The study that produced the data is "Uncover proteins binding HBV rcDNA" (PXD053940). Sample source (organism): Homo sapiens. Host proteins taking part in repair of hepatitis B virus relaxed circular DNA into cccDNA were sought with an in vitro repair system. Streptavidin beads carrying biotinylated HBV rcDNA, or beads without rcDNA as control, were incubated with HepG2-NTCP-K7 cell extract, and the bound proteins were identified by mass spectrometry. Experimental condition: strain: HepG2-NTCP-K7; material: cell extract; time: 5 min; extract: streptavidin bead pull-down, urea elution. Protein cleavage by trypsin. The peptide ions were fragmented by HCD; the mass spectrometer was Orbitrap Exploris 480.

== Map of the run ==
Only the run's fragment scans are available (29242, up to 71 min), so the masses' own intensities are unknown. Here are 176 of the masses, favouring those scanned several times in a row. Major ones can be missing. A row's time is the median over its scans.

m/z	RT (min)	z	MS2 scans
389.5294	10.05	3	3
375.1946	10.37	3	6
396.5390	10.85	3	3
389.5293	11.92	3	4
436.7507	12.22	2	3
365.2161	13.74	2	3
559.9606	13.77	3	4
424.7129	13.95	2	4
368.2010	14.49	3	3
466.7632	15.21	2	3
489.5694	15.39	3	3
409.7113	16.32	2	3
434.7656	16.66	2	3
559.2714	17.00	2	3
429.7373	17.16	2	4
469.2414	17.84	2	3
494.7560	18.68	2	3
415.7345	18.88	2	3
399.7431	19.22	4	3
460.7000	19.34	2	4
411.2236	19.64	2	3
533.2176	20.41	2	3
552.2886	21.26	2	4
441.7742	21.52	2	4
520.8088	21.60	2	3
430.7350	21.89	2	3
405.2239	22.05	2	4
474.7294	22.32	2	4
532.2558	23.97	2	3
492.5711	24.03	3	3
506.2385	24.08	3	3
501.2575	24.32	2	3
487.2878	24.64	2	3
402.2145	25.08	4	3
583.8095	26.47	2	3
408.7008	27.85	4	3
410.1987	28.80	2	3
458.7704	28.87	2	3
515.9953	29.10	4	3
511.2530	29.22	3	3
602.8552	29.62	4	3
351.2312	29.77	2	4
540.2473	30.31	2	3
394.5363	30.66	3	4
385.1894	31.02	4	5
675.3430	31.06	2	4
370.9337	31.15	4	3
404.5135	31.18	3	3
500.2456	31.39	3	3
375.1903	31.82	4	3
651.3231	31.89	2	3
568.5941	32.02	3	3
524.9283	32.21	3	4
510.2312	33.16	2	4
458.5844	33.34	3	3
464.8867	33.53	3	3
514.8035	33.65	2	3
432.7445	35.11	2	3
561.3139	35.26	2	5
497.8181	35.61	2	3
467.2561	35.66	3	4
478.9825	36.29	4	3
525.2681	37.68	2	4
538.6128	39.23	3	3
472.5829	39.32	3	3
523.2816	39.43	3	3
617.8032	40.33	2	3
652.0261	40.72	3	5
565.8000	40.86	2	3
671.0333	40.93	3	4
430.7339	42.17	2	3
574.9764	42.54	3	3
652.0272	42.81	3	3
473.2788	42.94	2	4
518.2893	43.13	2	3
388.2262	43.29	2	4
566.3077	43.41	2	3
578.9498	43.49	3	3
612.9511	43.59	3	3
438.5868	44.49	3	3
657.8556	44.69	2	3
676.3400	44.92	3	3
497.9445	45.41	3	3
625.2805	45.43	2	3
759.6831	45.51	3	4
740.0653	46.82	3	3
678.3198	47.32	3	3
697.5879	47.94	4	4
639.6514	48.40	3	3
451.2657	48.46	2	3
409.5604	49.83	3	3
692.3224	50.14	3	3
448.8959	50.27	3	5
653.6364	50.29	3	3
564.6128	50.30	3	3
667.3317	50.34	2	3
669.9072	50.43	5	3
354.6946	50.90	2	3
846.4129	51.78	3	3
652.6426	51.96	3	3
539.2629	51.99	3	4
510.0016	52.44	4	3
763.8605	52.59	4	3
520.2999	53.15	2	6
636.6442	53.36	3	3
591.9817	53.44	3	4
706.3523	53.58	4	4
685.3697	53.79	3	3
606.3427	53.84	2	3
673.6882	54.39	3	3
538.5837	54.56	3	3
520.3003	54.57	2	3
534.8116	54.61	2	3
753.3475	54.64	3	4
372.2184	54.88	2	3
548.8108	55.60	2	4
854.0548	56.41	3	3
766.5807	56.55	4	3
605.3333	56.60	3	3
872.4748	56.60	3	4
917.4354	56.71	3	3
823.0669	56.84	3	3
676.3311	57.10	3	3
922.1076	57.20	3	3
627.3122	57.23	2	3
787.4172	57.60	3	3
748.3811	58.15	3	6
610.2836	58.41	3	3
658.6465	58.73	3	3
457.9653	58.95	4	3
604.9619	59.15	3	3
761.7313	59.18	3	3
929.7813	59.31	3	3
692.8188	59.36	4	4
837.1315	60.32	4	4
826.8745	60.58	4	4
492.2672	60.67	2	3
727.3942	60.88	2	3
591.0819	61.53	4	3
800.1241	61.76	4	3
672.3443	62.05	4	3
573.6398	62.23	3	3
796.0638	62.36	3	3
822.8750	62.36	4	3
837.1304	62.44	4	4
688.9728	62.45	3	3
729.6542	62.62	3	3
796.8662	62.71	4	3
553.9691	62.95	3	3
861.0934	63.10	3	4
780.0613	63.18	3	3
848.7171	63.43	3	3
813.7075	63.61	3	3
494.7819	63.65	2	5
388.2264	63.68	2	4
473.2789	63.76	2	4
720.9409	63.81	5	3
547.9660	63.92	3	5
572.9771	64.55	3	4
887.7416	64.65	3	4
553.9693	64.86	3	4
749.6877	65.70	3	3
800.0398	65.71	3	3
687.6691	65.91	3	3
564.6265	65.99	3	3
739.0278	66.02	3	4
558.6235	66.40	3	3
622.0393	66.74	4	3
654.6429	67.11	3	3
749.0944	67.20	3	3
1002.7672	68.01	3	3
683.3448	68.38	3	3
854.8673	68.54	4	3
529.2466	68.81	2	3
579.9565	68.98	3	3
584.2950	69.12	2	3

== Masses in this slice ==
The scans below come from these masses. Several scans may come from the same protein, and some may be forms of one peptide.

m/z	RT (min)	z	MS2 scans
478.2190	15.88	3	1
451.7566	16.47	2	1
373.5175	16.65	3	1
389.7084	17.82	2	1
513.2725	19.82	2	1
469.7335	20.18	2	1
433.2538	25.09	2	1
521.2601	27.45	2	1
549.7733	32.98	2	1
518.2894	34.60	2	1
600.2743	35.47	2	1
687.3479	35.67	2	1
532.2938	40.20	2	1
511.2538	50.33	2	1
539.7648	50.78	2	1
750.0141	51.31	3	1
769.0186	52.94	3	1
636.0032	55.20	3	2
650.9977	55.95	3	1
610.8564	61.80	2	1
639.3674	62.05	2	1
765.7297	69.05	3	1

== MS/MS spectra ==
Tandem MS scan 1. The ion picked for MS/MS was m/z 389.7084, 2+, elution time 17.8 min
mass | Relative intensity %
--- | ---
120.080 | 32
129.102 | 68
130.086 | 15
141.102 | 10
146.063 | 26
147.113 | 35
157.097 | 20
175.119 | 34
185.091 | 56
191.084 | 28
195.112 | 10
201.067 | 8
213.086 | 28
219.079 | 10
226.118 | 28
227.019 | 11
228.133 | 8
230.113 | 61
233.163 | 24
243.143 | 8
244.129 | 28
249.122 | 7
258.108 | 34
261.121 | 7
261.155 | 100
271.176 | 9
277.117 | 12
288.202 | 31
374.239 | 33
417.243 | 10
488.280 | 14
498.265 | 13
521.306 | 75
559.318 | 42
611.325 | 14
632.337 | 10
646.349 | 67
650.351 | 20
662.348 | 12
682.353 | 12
Assignment: EAGFQVK [tentative]
Protein: Fc receptor-like A (FCRLA, Q7L513), if the peptide is right
Interpreted peaks: 120.080 imm F | 129.102 y1-H2O | 130.086 y1-NH3 | 147.113 y1 | 230.113 a3 | 258.108 b3 | 261.155 y4++ | 374.239 y3 | 521.306 y4 | 632.337 y6-NH3

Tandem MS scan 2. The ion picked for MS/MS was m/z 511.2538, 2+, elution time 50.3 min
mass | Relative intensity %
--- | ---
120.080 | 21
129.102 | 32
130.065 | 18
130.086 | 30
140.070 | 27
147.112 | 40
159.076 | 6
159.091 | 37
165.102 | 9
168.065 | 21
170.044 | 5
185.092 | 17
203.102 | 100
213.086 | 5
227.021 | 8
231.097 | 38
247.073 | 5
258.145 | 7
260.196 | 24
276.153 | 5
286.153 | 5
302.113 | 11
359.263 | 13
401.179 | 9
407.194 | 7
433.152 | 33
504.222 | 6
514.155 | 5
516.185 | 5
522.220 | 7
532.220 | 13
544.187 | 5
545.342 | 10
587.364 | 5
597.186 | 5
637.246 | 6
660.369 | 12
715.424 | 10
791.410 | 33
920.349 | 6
Assignment: TEMDWVLK [firm]
Protein: Heterogeneous nuclear ribonucleoprotein F (HNRNPF, P52597)
Interpreted peaks: 129.102 y1-H2O | 130.086 y1-NH3 | 147.112 y1 | 159.091 imm W | 203.102 a2 | 213.086 b2-H2O | 231.097 b2 | 247.073 int MD | 260.196 y2 | 286.153 int WV | 302.113 int DW | 359.263 y3 | 401.179 int DWV | 433.152 int MDW | 532.220 int MDWV | 545.342 y4 | 660.369 y5 | 791.410 y6

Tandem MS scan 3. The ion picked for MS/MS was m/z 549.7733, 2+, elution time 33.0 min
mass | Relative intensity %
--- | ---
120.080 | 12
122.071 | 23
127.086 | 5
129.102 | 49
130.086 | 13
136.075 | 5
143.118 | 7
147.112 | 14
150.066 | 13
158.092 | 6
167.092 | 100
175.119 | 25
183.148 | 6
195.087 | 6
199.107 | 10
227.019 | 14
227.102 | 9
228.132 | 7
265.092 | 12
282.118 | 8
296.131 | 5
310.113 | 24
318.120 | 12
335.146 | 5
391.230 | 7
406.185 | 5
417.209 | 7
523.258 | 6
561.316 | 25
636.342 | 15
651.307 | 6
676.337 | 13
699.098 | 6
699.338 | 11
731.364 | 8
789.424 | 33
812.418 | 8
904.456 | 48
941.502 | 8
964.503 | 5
Assignment: [Carbamidomethyl]-HDLDLIC[Carbamidomethyl]R [fair] / H[Carbamidomethyl]DLDLIC[Carbamidomethyl]R [speculative]
The doubt is over which residue is modified.
Protein: Serine/threonine-protein phosphatase PP1-alpha catalytic subunit (PPP1CA, P62136) (or a close relative)
Interpreted peaks (top candidate): 158.092 y1-NH3 | 167.092 a1 | 175.119 y1 | 195.087 b1 | 282.118 a2 | 310.113 b2 | 318.120 y2-NH3 | 335.146 y2 | 561.316 y4 | 651.307 b5 | 676.337 y5 | 789.424 y6 | 904.456 y7

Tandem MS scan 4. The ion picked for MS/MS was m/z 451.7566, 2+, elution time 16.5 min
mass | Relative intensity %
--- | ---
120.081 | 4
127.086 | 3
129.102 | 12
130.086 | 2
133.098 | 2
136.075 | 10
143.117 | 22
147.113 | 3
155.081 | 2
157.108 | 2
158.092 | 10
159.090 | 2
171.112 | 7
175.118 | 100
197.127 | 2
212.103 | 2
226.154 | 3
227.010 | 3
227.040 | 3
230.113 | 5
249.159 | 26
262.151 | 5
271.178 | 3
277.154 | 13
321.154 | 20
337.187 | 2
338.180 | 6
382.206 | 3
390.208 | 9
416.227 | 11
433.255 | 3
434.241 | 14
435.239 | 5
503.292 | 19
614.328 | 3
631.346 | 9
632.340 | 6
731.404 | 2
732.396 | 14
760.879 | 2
Assignment: GLTQIQSR [firm]
Protein: Gem-associated protein 4 (GEMIN4, P57678)
Interpreted peaks: 143.117 a2 | 157.108 y1-H2O | 158.092 y1-NH3 | 171.112 b2 | 175.118 y1 | 212.103 int TQ-H2O | 230.113 int TQ | 262.151 y2 | 382.206 b4-H2O | 390.208 y3 | 503.292 y4 | 614.328 y5-NH3 | 631.346 y5 | 732.396 y6

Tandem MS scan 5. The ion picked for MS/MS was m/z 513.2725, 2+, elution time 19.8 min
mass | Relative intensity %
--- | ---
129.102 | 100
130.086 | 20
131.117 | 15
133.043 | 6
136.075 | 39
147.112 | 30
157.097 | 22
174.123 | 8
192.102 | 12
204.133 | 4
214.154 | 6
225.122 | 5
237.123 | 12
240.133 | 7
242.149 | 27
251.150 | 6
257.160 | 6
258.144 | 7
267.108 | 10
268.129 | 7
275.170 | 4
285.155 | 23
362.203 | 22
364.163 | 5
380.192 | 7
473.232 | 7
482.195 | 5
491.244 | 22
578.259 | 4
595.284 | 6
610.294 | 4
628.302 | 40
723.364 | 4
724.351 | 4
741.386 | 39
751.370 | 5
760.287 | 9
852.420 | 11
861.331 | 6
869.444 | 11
Assignment: [Carbamyl]-LQLHESQK [good]
Protein: Src substrate cortactin (CTTN, Q14247)
Interpreted peaks: 129.102 a1 | 130.086 y1-NH3 | 147.112 y1 | 157.097 b1 | 214.154 int QL-CO | 237.123 y4-H2O++ | 242.149 int QL | 251.150 int LH | 257.160 a2 | 258.144 y2-NH3 | 267.108 int HE | 268.129 b2-NH3 | 275.170 y2 | 285.155 b2 | 362.203 y3 | 380.192 int LHE | 473.232 y4-H2O | 482.195 int HESQ | 491.244 y4 | 610.294 y5-H2O | 628.302 y5 | 741.386 y6 | 751.370 b6 | 852.420 y7-NH3 | 869.444 y7

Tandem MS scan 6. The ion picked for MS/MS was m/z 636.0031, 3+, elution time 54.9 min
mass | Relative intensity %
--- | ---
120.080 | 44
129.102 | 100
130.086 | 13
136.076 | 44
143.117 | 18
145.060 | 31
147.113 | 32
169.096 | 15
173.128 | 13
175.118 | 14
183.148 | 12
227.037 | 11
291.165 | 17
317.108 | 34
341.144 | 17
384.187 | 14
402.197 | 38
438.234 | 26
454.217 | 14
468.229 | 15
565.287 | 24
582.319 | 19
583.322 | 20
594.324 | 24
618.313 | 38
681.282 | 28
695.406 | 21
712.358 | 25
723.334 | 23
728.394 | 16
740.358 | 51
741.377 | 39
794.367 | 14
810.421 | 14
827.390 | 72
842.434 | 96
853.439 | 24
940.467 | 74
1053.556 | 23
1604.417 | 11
Assignment: [Carbamyl]-DLKPENILLDEEGHIK [speculative]
Protein: Ribosomal protein S6 kinase alpha-3 (RPS6KA3, P51812) (or a close relative), if the peptide is right
Interpreted peaks: 129.102 y1-H2O | 130.086 y1-NH3 | 147.113 y1 | 341.144 int PEN | 583.322 y5 | 712.358 y6 | 723.334 b6-NH3 | 740.358 b6 | 827.390 y7 | 853.439 b7 | 940.467 y8 | 1053.556 y9

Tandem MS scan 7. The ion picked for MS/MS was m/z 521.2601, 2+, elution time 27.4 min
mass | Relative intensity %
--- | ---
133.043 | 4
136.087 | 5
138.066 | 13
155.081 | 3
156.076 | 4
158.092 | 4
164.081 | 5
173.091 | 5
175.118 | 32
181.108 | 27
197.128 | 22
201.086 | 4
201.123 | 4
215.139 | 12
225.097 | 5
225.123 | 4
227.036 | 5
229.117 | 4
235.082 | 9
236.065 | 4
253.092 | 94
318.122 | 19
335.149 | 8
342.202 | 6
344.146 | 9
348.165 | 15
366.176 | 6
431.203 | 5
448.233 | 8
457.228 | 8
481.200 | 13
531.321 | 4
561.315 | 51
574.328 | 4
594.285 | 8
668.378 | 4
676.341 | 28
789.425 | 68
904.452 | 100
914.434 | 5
Assignment: HDLDLIC[Carbamidomethyl]R [firm]
Protein: Serine/threonine-protein phosphatase PP1-alpha catalytic subunit (PPP1CA, P62136) (or a close relative)
Interpreted peaks: 133.043 imm C(cam) | 158.092 y1-NH3 | 175.118 y1 | 201.123 int DL-CO | 225.097 a2 | 229.117 int DL | 235.082 b2-H2O | 253.092 b2 | 318.122 y2-NH3 | 335.149 y2 | 342.202 int LDL | 344.146 int DLD | 348.165 b3-H2O | 366.176 b3 | 431.203 y3-NH3 | 448.233 y3 | 457.228 int DLDL | 481.200 b4 | 561.315 y4 | 594.285 b5 | 676.341 y5 | 789.425 y6 | 904.452 y7

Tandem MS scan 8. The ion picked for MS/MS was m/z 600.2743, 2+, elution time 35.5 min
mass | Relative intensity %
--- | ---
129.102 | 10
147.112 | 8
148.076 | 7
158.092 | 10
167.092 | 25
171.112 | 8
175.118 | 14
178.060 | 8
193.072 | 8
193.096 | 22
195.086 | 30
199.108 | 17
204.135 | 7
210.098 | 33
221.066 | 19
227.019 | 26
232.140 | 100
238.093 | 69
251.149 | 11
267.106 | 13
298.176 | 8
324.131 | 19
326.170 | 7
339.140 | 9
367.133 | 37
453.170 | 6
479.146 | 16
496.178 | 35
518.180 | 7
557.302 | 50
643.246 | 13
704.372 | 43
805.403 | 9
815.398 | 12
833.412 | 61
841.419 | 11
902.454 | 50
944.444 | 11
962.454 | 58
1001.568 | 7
Assignment: [Carbamyl]-GHEEFPLDGR [good]
Protein: YLP motif-containing protein 1 (YLPM1, P49750)
Interpreted peaks: 158.092 y1-NH3 | 175.118 y1 | 210.098 a2 | 232.140 y2 | 238.093 b2 | 267.106 int HE | 326.170 int PLD | 339.140 a3 | 367.133 b3 | 496.178 b4 | 557.302 y5 | 643.246 b5 | 704.372 y6 | 815.398 y7-H2O | 833.412 y7 | 944.444 y8-H2O | 962.454 y8

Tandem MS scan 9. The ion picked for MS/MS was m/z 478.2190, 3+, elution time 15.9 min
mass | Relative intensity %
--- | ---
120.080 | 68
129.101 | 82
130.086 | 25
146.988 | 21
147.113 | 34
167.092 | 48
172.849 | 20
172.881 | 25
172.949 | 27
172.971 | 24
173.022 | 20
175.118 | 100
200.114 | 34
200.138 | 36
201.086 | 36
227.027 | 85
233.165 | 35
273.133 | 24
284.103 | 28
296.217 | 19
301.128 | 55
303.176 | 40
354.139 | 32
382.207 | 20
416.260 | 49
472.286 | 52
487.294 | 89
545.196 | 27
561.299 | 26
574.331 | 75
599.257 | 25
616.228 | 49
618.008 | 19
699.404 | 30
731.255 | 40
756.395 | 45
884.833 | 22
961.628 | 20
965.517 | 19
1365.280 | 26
Assignment: YHDEADQSALQR [firm]
Protein: General transcription factor 3C polypeptide 1 (GTF3C1, Q12789)
Interpreted peaks: 175.118 y1 | 273.133 a2 | 301.128 b2 | 303.176 y2 | 416.260 y3 | 487.294 y4 | 545.196 b4 | 574.331 y5 | 616.228 b5 | 731.255 b6

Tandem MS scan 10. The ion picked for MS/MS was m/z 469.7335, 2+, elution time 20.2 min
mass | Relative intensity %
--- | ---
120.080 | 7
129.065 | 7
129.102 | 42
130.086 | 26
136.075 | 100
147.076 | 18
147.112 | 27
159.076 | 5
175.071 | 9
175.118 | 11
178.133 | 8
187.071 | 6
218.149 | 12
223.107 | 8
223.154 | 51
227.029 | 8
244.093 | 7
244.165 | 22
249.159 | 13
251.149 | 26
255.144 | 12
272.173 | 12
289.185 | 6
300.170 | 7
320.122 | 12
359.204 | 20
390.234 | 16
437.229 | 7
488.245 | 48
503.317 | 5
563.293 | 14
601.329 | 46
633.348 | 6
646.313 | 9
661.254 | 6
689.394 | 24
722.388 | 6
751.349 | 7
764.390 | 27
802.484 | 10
Assignment: SSYLESPR [firm]
Protein: YLP motif-containing protein 1 (YLPM1, P49750)
Interpreted peaks: 136.075 imm Y | 147.076 a2 | 175.071 b2 | 175.118 y1 | 255.144 y2-NH3 | 272.173 y2 | 320.122 b3-H2O | 359.204 y3 | 488.245 y4 | 601.329 y5 | 764.390 y6
Likely interfering peptide: HIWITAAK/2 at m/z 470.27, with 147.112 y1 | 218.149 y2 | 251.149 b2 | 289.185 y3 | 390.234 y4 | 437.229 b3 | 503.317 y5 | 689.394 y6 | 802.484 y7

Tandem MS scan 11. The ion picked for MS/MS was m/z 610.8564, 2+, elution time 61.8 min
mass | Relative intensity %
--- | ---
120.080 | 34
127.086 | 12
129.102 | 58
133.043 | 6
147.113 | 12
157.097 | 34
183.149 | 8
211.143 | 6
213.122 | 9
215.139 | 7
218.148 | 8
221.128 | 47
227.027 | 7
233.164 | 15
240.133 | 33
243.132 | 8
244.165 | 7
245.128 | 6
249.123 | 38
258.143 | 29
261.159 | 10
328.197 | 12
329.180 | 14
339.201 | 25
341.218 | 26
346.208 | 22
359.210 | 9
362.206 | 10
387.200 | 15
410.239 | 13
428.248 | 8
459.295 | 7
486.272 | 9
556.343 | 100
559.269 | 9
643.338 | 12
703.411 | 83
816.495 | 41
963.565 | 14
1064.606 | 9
Assignment: GVTFLFPIQAK [firm]
Protein: Nucleolar RNA helicase 2 (DDX21, Q9NR30)
Interpreted peaks: 120.080 imm F | 129.102 a2 | 147.113 y1 | 157.097 b2 | 183.149 int PI-CO | 211.143 int PI | 218.148 y2 | 221.128 int TF-CO | 233.164 int FL-CO | 240.133 b3-H2O | 245.128 int FP | 249.123 int TF | 258.143 b3 | 261.159 int FL | 328.197 y3-H2O | 329.180 y3-NH3 | 339.201 int PIQ | 346.208 y3 | 362.206 int TFL | 387.200 b4-H2O | 410.239 int PIQA | 459.295 y4 | 486.272 int FPIQ | 556.343 y5 | 703.411 y6 | 816.495 y7 | 963.565 y8 | 1064.606 y9

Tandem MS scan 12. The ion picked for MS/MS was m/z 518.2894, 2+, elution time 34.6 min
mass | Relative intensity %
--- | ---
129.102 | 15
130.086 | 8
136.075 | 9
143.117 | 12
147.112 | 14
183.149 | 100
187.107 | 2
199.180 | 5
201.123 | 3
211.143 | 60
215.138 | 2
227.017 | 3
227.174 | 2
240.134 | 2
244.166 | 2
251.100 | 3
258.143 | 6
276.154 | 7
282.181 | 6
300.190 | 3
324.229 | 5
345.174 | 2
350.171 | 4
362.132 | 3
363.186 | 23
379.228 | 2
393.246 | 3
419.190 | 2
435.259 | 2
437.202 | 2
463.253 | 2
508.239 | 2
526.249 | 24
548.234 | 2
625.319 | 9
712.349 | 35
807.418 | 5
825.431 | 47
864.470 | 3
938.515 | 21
Assignment: PLISVYSEK [firm]
Protein: Large ribosomal subunit protein uL4 (RPL4, P36578)
Interpreted peaks: 129.102 y1-H2O | 130.086 y1-NH3 | 136.075 imm Y | 147.112 y1 | 183.149 a2 | 187.107 int SV | 199.180 int LI-CO | 201.123 int IS | 211.143 b2 | 227.174 int LI | 251.100 int YS | 258.143 y2-H2O | 276.154 y2 | 282.181 int ISV-H2O | 300.190 int ISV | 324.229 b3 | 345.174 y3-H2O | 350.171 int SVY | 363.186 y3 | 393.246 b4-H2O | 437.202 int SVYS | 463.253 int ISVY | 508.239 y4-H2O | 526.249 y4 | 625.319 y5 | 712.349 y6 | 807.418 y7-H2O | 825.431 y7 | 938.515 y8

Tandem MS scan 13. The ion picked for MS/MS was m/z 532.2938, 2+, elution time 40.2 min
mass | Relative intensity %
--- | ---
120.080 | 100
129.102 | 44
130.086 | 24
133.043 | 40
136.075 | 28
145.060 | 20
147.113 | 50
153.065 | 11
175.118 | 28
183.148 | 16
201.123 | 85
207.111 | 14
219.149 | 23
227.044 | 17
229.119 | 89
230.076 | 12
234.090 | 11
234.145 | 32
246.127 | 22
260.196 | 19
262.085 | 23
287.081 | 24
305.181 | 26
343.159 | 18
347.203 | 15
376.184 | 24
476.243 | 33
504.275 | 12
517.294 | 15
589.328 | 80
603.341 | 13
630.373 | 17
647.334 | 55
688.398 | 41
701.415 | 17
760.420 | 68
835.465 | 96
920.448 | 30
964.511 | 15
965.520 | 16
Assignment: VEFVIETAR [firm]
Protein: Interferon regulatory factor 2-binding protein 2 (IRF2BP2, Q7Z5L9)
Interpreted peaks: 120.080 imm F | 175.118 y1 | 201.123 a2 | 229.119 b2 | 347.203 y3 | 376.184 b3 | 476.243 y4 | 589.328 y5 | 688.398 y6 | 835.465 y7 | 964.511 y8 | 965.520 y8 isotope

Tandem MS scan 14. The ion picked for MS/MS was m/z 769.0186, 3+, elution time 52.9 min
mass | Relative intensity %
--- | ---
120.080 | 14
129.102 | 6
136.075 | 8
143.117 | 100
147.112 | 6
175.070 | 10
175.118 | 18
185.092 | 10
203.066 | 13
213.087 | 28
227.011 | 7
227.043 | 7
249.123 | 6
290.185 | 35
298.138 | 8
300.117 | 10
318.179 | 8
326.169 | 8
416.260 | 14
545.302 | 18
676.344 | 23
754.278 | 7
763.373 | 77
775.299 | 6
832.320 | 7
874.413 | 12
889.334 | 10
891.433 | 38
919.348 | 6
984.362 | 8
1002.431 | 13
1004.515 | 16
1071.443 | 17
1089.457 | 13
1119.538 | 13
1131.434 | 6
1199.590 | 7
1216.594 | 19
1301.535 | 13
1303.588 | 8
Assignment: [Carbamidomethyl]-IFC[Carbamidomethyl]C[Carbamidomethyl]HGGLSPDLQSMEQIR [fair]
Protein: Serine/threonine-protein phosphatase PP1-alpha catalytic subunit (PPP1CA, P62136) (or a close relative), if the peptide is right
Interpreted peaks: 120.080 imm F | 143.117 a1 | 175.118 y1 | 185.092 int SP | 213.087 int PD | 290.185 a2 | 300.117 int SPD | 318.179 b2 | 326.169 int PDL | 416.260 y3 | 545.302 y4 | 676.344 y5 | 763.373 y6 | 775.299 b5 | 832.320 b6 | 874.413 y7-NH3 | 889.334 b7 | 891.433 y7 | 1002.431 b8 | 1004.515 y8 | 1071.443 b9-H2O | 1089.457 b9 | 1119.538 y9 | 1216.594 y10 | 1301.535 b11

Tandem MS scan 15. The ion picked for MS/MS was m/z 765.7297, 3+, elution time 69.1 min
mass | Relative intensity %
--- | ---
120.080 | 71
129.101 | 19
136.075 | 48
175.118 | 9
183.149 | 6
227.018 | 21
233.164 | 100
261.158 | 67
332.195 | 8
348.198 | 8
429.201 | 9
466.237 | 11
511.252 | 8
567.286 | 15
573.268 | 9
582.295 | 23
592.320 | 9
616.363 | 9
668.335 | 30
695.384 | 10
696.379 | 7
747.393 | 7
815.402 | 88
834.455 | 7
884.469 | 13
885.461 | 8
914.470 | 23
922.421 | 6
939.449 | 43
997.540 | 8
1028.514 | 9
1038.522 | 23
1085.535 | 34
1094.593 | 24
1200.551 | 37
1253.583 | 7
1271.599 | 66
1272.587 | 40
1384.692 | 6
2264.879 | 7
Assignment: [Carbamyl]-RDPVALEDVYPIHMILENK [tentative]
Protein: General transcription factor 3C polypeptide 1 (GTF3C1, Q12789), if the peptide is right
Interpreted peaks: 129.101 y1-H2O | 136.075 imm Y | 261.158 y2 | 348.198 b6++ | 511.252 b4 | 582.295 b5 | 616.363 y5 | 695.384 b6 | 747.393 y6 | 884.469 y7 | 922.421 b8-NH3 | 939.449 b8 | 997.540 y8 | 1038.522 b9 | 1094.593 y9

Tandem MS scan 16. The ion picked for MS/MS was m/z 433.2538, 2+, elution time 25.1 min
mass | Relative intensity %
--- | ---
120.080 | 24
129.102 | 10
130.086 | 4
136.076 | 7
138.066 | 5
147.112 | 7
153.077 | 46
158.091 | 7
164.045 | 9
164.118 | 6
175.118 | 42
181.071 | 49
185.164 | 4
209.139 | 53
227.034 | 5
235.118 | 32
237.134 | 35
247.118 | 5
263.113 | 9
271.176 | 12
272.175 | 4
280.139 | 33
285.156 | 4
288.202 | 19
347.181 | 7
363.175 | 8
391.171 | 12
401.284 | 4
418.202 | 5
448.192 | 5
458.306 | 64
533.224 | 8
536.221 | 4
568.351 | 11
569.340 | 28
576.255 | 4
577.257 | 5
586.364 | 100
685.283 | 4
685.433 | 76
Assignment: [Carbamyl]-HVQGILR [good]
Protein: Putative small nuclear ribonucleoprotein G-like protein 15 (SNRPGP15, A8MWD9) (or a close relative)
Interpreted peaks: 153.077 a1 | 158.091 y1-NH3 | 175.118 y1 | 181.071 b1 | 271.176 y2-NH3 | 280.139 b2 | 285.156 int VQG | 288.202 y2 | 391.171 b3-NH3 | 401.284 y3 | 448.192 b4-NH3 | 458.306 y4 | 569.340 y5-NH3 | 586.364 y5 | 685.433 y6

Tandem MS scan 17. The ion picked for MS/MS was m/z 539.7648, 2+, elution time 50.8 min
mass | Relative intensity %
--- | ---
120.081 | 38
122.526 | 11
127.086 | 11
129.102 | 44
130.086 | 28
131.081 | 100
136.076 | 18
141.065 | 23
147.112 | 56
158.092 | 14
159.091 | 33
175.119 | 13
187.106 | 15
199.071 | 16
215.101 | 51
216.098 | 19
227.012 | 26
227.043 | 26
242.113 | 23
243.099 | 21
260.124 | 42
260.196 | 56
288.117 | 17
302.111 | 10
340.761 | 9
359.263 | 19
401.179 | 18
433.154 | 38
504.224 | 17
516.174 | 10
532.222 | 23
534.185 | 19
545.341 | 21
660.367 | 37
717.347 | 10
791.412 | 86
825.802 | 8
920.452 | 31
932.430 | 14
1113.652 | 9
Compared with scan 2, the neutral mass is about 57.02 Da heavier. The peaks in common include scan 2's y1, y2, y3, y4, y5 and y6. Moved by the same mass: scan 2's b2 to 288.117.
Assignment: [Carbamidomethyl]-TEMDWVLK [good]
Protein: Heterogeneous nuclear ribonucleoprotein F (HNRNPF, P52597)
Interpreted peaks: 129.102 y1-H2O | 130.086 y1-NH3 | 131.081 a1 | 147.112 y1 | 159.091 imm W | 260.124 a2 | 260.196 y2 | 288.117 b2 | 302.111 int DW | 359.263 y3 | 401.179 int DWV | 433.154 int MDW | 516.174 b4-H2O | 532.222 int MDWV | 534.185 b4 | 545.341 y4 | 660.367 y5 | 791.412 y6 | 920.452 y7 | 932.430 b7

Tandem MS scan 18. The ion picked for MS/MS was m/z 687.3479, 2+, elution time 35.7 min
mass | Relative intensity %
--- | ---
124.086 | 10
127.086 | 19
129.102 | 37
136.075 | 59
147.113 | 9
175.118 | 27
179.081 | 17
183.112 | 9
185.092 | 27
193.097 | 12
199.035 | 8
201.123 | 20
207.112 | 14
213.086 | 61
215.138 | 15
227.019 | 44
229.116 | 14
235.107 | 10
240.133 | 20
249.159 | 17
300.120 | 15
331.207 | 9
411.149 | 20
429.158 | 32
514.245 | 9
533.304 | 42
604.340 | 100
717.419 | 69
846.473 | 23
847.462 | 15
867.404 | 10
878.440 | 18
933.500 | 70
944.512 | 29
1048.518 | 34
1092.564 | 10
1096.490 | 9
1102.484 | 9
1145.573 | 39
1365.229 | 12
Assignment: LDPDSEIATTGVR [firm]
Protein: E3 SUMO-protein ligase PIAS4 (PIAS4, Q8N2W9)
Interpreted peaks: 175.118 y1 | 185.092 int DP-CO | 201.123 a2 | 213.086 int DP | 229.116 b2 | 300.120 int PDS | 331.207 y3 | 429.158 int PDSE | 533.304 y5 | 604.340 y6 | 717.419 y7 | 846.473 y8 | 933.500 y9 | 1048.518 y10 | 1145.573 y11

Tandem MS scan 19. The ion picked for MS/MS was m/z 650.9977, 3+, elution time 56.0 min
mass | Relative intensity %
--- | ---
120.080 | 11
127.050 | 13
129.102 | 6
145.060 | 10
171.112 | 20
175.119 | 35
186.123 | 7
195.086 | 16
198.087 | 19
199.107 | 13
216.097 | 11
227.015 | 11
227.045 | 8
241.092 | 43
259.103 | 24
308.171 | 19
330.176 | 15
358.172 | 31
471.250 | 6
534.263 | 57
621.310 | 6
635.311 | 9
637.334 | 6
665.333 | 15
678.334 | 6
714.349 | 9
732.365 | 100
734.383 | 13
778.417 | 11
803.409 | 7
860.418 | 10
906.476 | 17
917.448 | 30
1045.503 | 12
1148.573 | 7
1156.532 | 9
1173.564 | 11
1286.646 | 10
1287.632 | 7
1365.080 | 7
Assignment: [Carbamyl]-TNVLGHLQQGGAPTPFDR [good]
Protein: ATP-dependent 6-phosphofructokinase, liver type (PFKL, P17858)
Interpreted peaks: 120.080 imm F | 145.060 b1 | 171.112 int LG | 175.119 y1 | 195.086 int GH | 199.107 int PT | 241.092 b2-H2O | 259.103 b2 | 308.171 int LGH | 330.176 a3 | 358.172 b3 | 471.250 b4 | 534.263 y4 | 635.311 y5 | 665.333 b6 | 714.349 y6-H2O | 732.365 y6 | 778.417 b7 | 803.409 y7 | 860.418 y8 | 906.476 b8 | 917.448 y9 | 1045.503 y10 | 1148.573 b11 | 1156.532 y11-NH3 | 1173.564 y11 | 1286.646 y12

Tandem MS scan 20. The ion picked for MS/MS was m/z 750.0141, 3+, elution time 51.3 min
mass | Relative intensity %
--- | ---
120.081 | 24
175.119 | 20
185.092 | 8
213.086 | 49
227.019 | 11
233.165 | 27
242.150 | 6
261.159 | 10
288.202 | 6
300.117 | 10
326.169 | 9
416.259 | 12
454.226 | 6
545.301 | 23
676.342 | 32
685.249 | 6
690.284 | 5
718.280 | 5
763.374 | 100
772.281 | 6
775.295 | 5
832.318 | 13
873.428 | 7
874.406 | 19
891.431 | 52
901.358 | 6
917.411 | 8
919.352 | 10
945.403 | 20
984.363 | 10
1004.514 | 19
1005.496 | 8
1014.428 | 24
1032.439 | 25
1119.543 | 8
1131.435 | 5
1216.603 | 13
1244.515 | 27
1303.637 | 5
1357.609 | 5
Assignment: IFC[Carbamidomethyl]C[Carbamidomethyl]HGGLSPDLQSMEQIR [firm]
Protein: Serine/threonine-protein phosphatase PP1-alpha catalytic subunit (PPP1CA, P62136) (or a close relative)
Interpreted peaks: 120.081 imm F | 175.119 y1 | 185.092 int SP | 213.086 int PD | 233.165 a2 | 242.150 int LQ | 261.159 b2 | 288.202 y2 | 300.117 int SPD | 326.169 int PDL | 416.259 y3 | 454.226 int PDLQ | 545.301 y4 | 676.342 y5 | 690.284 a5 | 718.280 b5 | 763.374 y6 | 775.295 b6 | 832.318 b7 | 873.428 y7-H2O | 874.406 y7-NH3 | 891.431 y7 | 917.411 a8 | 945.403 b8 | 1004.514 y8 | 1014.428 b9-H2O | 1032.439 b9 | 1119.543 y9 | 1216.603 y10 | 1244.515 b11 | 1303.637 y11 | 1357.609 b12

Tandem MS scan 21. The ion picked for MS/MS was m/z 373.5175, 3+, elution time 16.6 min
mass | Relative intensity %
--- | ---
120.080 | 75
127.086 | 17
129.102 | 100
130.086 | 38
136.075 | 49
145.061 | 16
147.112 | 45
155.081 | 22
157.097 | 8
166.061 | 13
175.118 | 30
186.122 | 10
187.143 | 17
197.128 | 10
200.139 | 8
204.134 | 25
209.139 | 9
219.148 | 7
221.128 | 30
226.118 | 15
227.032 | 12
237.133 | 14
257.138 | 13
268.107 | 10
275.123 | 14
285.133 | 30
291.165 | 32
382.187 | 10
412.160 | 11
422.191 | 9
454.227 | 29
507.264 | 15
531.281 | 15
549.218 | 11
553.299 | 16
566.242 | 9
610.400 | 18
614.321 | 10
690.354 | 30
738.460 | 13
Assignment: [Carbamyl]-TFHHVYSGK [fair]
Protein: Nucleolar RNA helicase 2 (DDX21, Q9NR30), if the peptide is right
Interpreted peaks: 120.080 imm F | 129.102 y1-H2O | 130.086 y1-NH3 | 136.075 imm Y | 145.061 b1 | 147.112 y1 | 186.122 y2-H2O | 204.134 y2 | 209.139 int HV-CO | 237.133 int HV | 257.138 int FH-CO | 275.123 int HH | 285.133 int FH | 291.165 y3 | 422.191 int FHH | 454.227 y4 | 553.299 y5 | 566.242 b4 | 690.354 y6

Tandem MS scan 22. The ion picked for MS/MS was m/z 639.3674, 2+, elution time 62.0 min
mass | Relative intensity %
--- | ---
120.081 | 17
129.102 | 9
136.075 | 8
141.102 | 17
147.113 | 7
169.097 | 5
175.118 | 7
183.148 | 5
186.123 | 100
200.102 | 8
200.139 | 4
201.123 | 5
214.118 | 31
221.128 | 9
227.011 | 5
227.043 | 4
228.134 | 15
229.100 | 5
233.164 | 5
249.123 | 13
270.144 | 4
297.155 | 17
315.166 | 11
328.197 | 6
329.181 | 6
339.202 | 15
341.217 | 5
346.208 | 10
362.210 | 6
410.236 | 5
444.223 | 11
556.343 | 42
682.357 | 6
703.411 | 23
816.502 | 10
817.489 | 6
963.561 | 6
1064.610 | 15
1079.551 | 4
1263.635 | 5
Relative to scan 11, this peptide measures about 57.02 Da heavier. Shared peaks include that scan's y1, y3, y5, y6, y7, y8 and y9. Shifted by that mass: that scan's b2 to 214.118, b3 to 315.166.
Assignment: [Carbamidomethyl]-GVTFLFPIQAK [fair]
Protein: Nucleolar RNA helicase 2 (DDX21, Q9NR30), if the peptide is right
Interpreted peaks: 120.081 imm F | 129.102 y1-H2O | 147.113 y1 | 186.123 a2 | 200.102 int QA | 200.139 y2-H2O | 201.123 y2-NH3 | 214.118 b2 | 221.128 int TF-CO | 249.123 int TF | 297.155 b3-H2O | 315.166 b3 | 328.197 y3-H2O | 329.181 y3-NH3 | 339.202 int PIQ | 346.208 y3 | 410.236 int PIQA | 444.223 b4-H2O | 556.343 y5 | 703.411 y6 | 816.502 y7 | 963.561 y8 | 1064.610 y9

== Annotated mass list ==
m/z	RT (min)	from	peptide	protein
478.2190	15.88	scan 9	YHDEADQSALQR	GTF3C1
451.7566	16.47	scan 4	GLTQIQSR	GEMIN4
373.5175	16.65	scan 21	[Carbamyl]-TFHHVYSGK (uncertain)	DDX21, if the peptide is right
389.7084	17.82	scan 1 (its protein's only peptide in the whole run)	EAGFQVK (only a guess)	FCRLA, if the peptide is right (rests on one peptide)
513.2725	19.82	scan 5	[Carbamyl]-LQLHESQK	CTTN
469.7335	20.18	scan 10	SSYLESPR	YLPM1
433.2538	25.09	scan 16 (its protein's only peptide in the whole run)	[Carbamyl]-HVQGILR	SNRPGP15 (or a close relative) (rests on one peptide)
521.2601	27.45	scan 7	HDLDLIC[Carbamidomethyl]R	PPP1CA (or a close relative)
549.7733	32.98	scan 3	[Carbamidomethyl]-HDLDLIC[Carbamidomethyl]R (site uncertain)	PPP1CA (or a close relative)
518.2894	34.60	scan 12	PLISVYSEK	RPL4
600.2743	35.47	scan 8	[Carbamyl]-GHEEFPLDGR	YLPM1
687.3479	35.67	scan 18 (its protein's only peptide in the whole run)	LDPDSEIATTGVR	PIAS4 (rests on one peptide)
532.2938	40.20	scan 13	VEFVIETAR	IRF2BP2
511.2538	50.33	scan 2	TEMDWVLK	HNRNPF
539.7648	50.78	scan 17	[Carbamidomethyl]-TEMDWVLK	HNRNPF
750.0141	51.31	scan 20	IFC[Carbamidomethyl]C[Carbamidomethyl]HGGLSPDLQSMEQIR	PPP1CA (or a close relative)
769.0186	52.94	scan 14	[Carbamidomethyl]-IFC[Carbamidomethyl]C[Carbamidomethyl]HGGLSPDLQSMEQIR (uncertain)	PPP1CA (or a close relative), if the peptide is right
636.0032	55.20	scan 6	[Carbamyl]-DLKPENILLDEEGHIK (only a guess)	RPS6KA3 (or a close relative), if the peptide is right
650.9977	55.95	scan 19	[Carbamyl]-TNVLGHLQQGGAPTPFDR	PFKL
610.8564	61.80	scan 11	GVTFLFPIQAK	DDX21
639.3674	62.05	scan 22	[Carbamidomethyl]-GVTFLFPIQAK (uncertain)	DDX21, if the peptide is right
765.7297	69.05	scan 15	[Carbamyl]-RDPVALEDVYPIHMILENK (uncertain)	GTF3C1, if the peptide is right

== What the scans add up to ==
- Scans 3, 7 and 20: 2 peptides of Serine/threonine-protein phosphatase PP1-alpha catalytic subunit (PPP1CA, P62136). These scans cover residues 169-187 and 239-246 of its 330 residues. Each could also come from a close relative. Scan 14 may belong here too.
- Scans 8 and 10: 2 peptides of YLP motif-containing protein 1 (YLPM1, P49750). These scans cover residues 751-758 and 1200-1209 of its 2146 residues.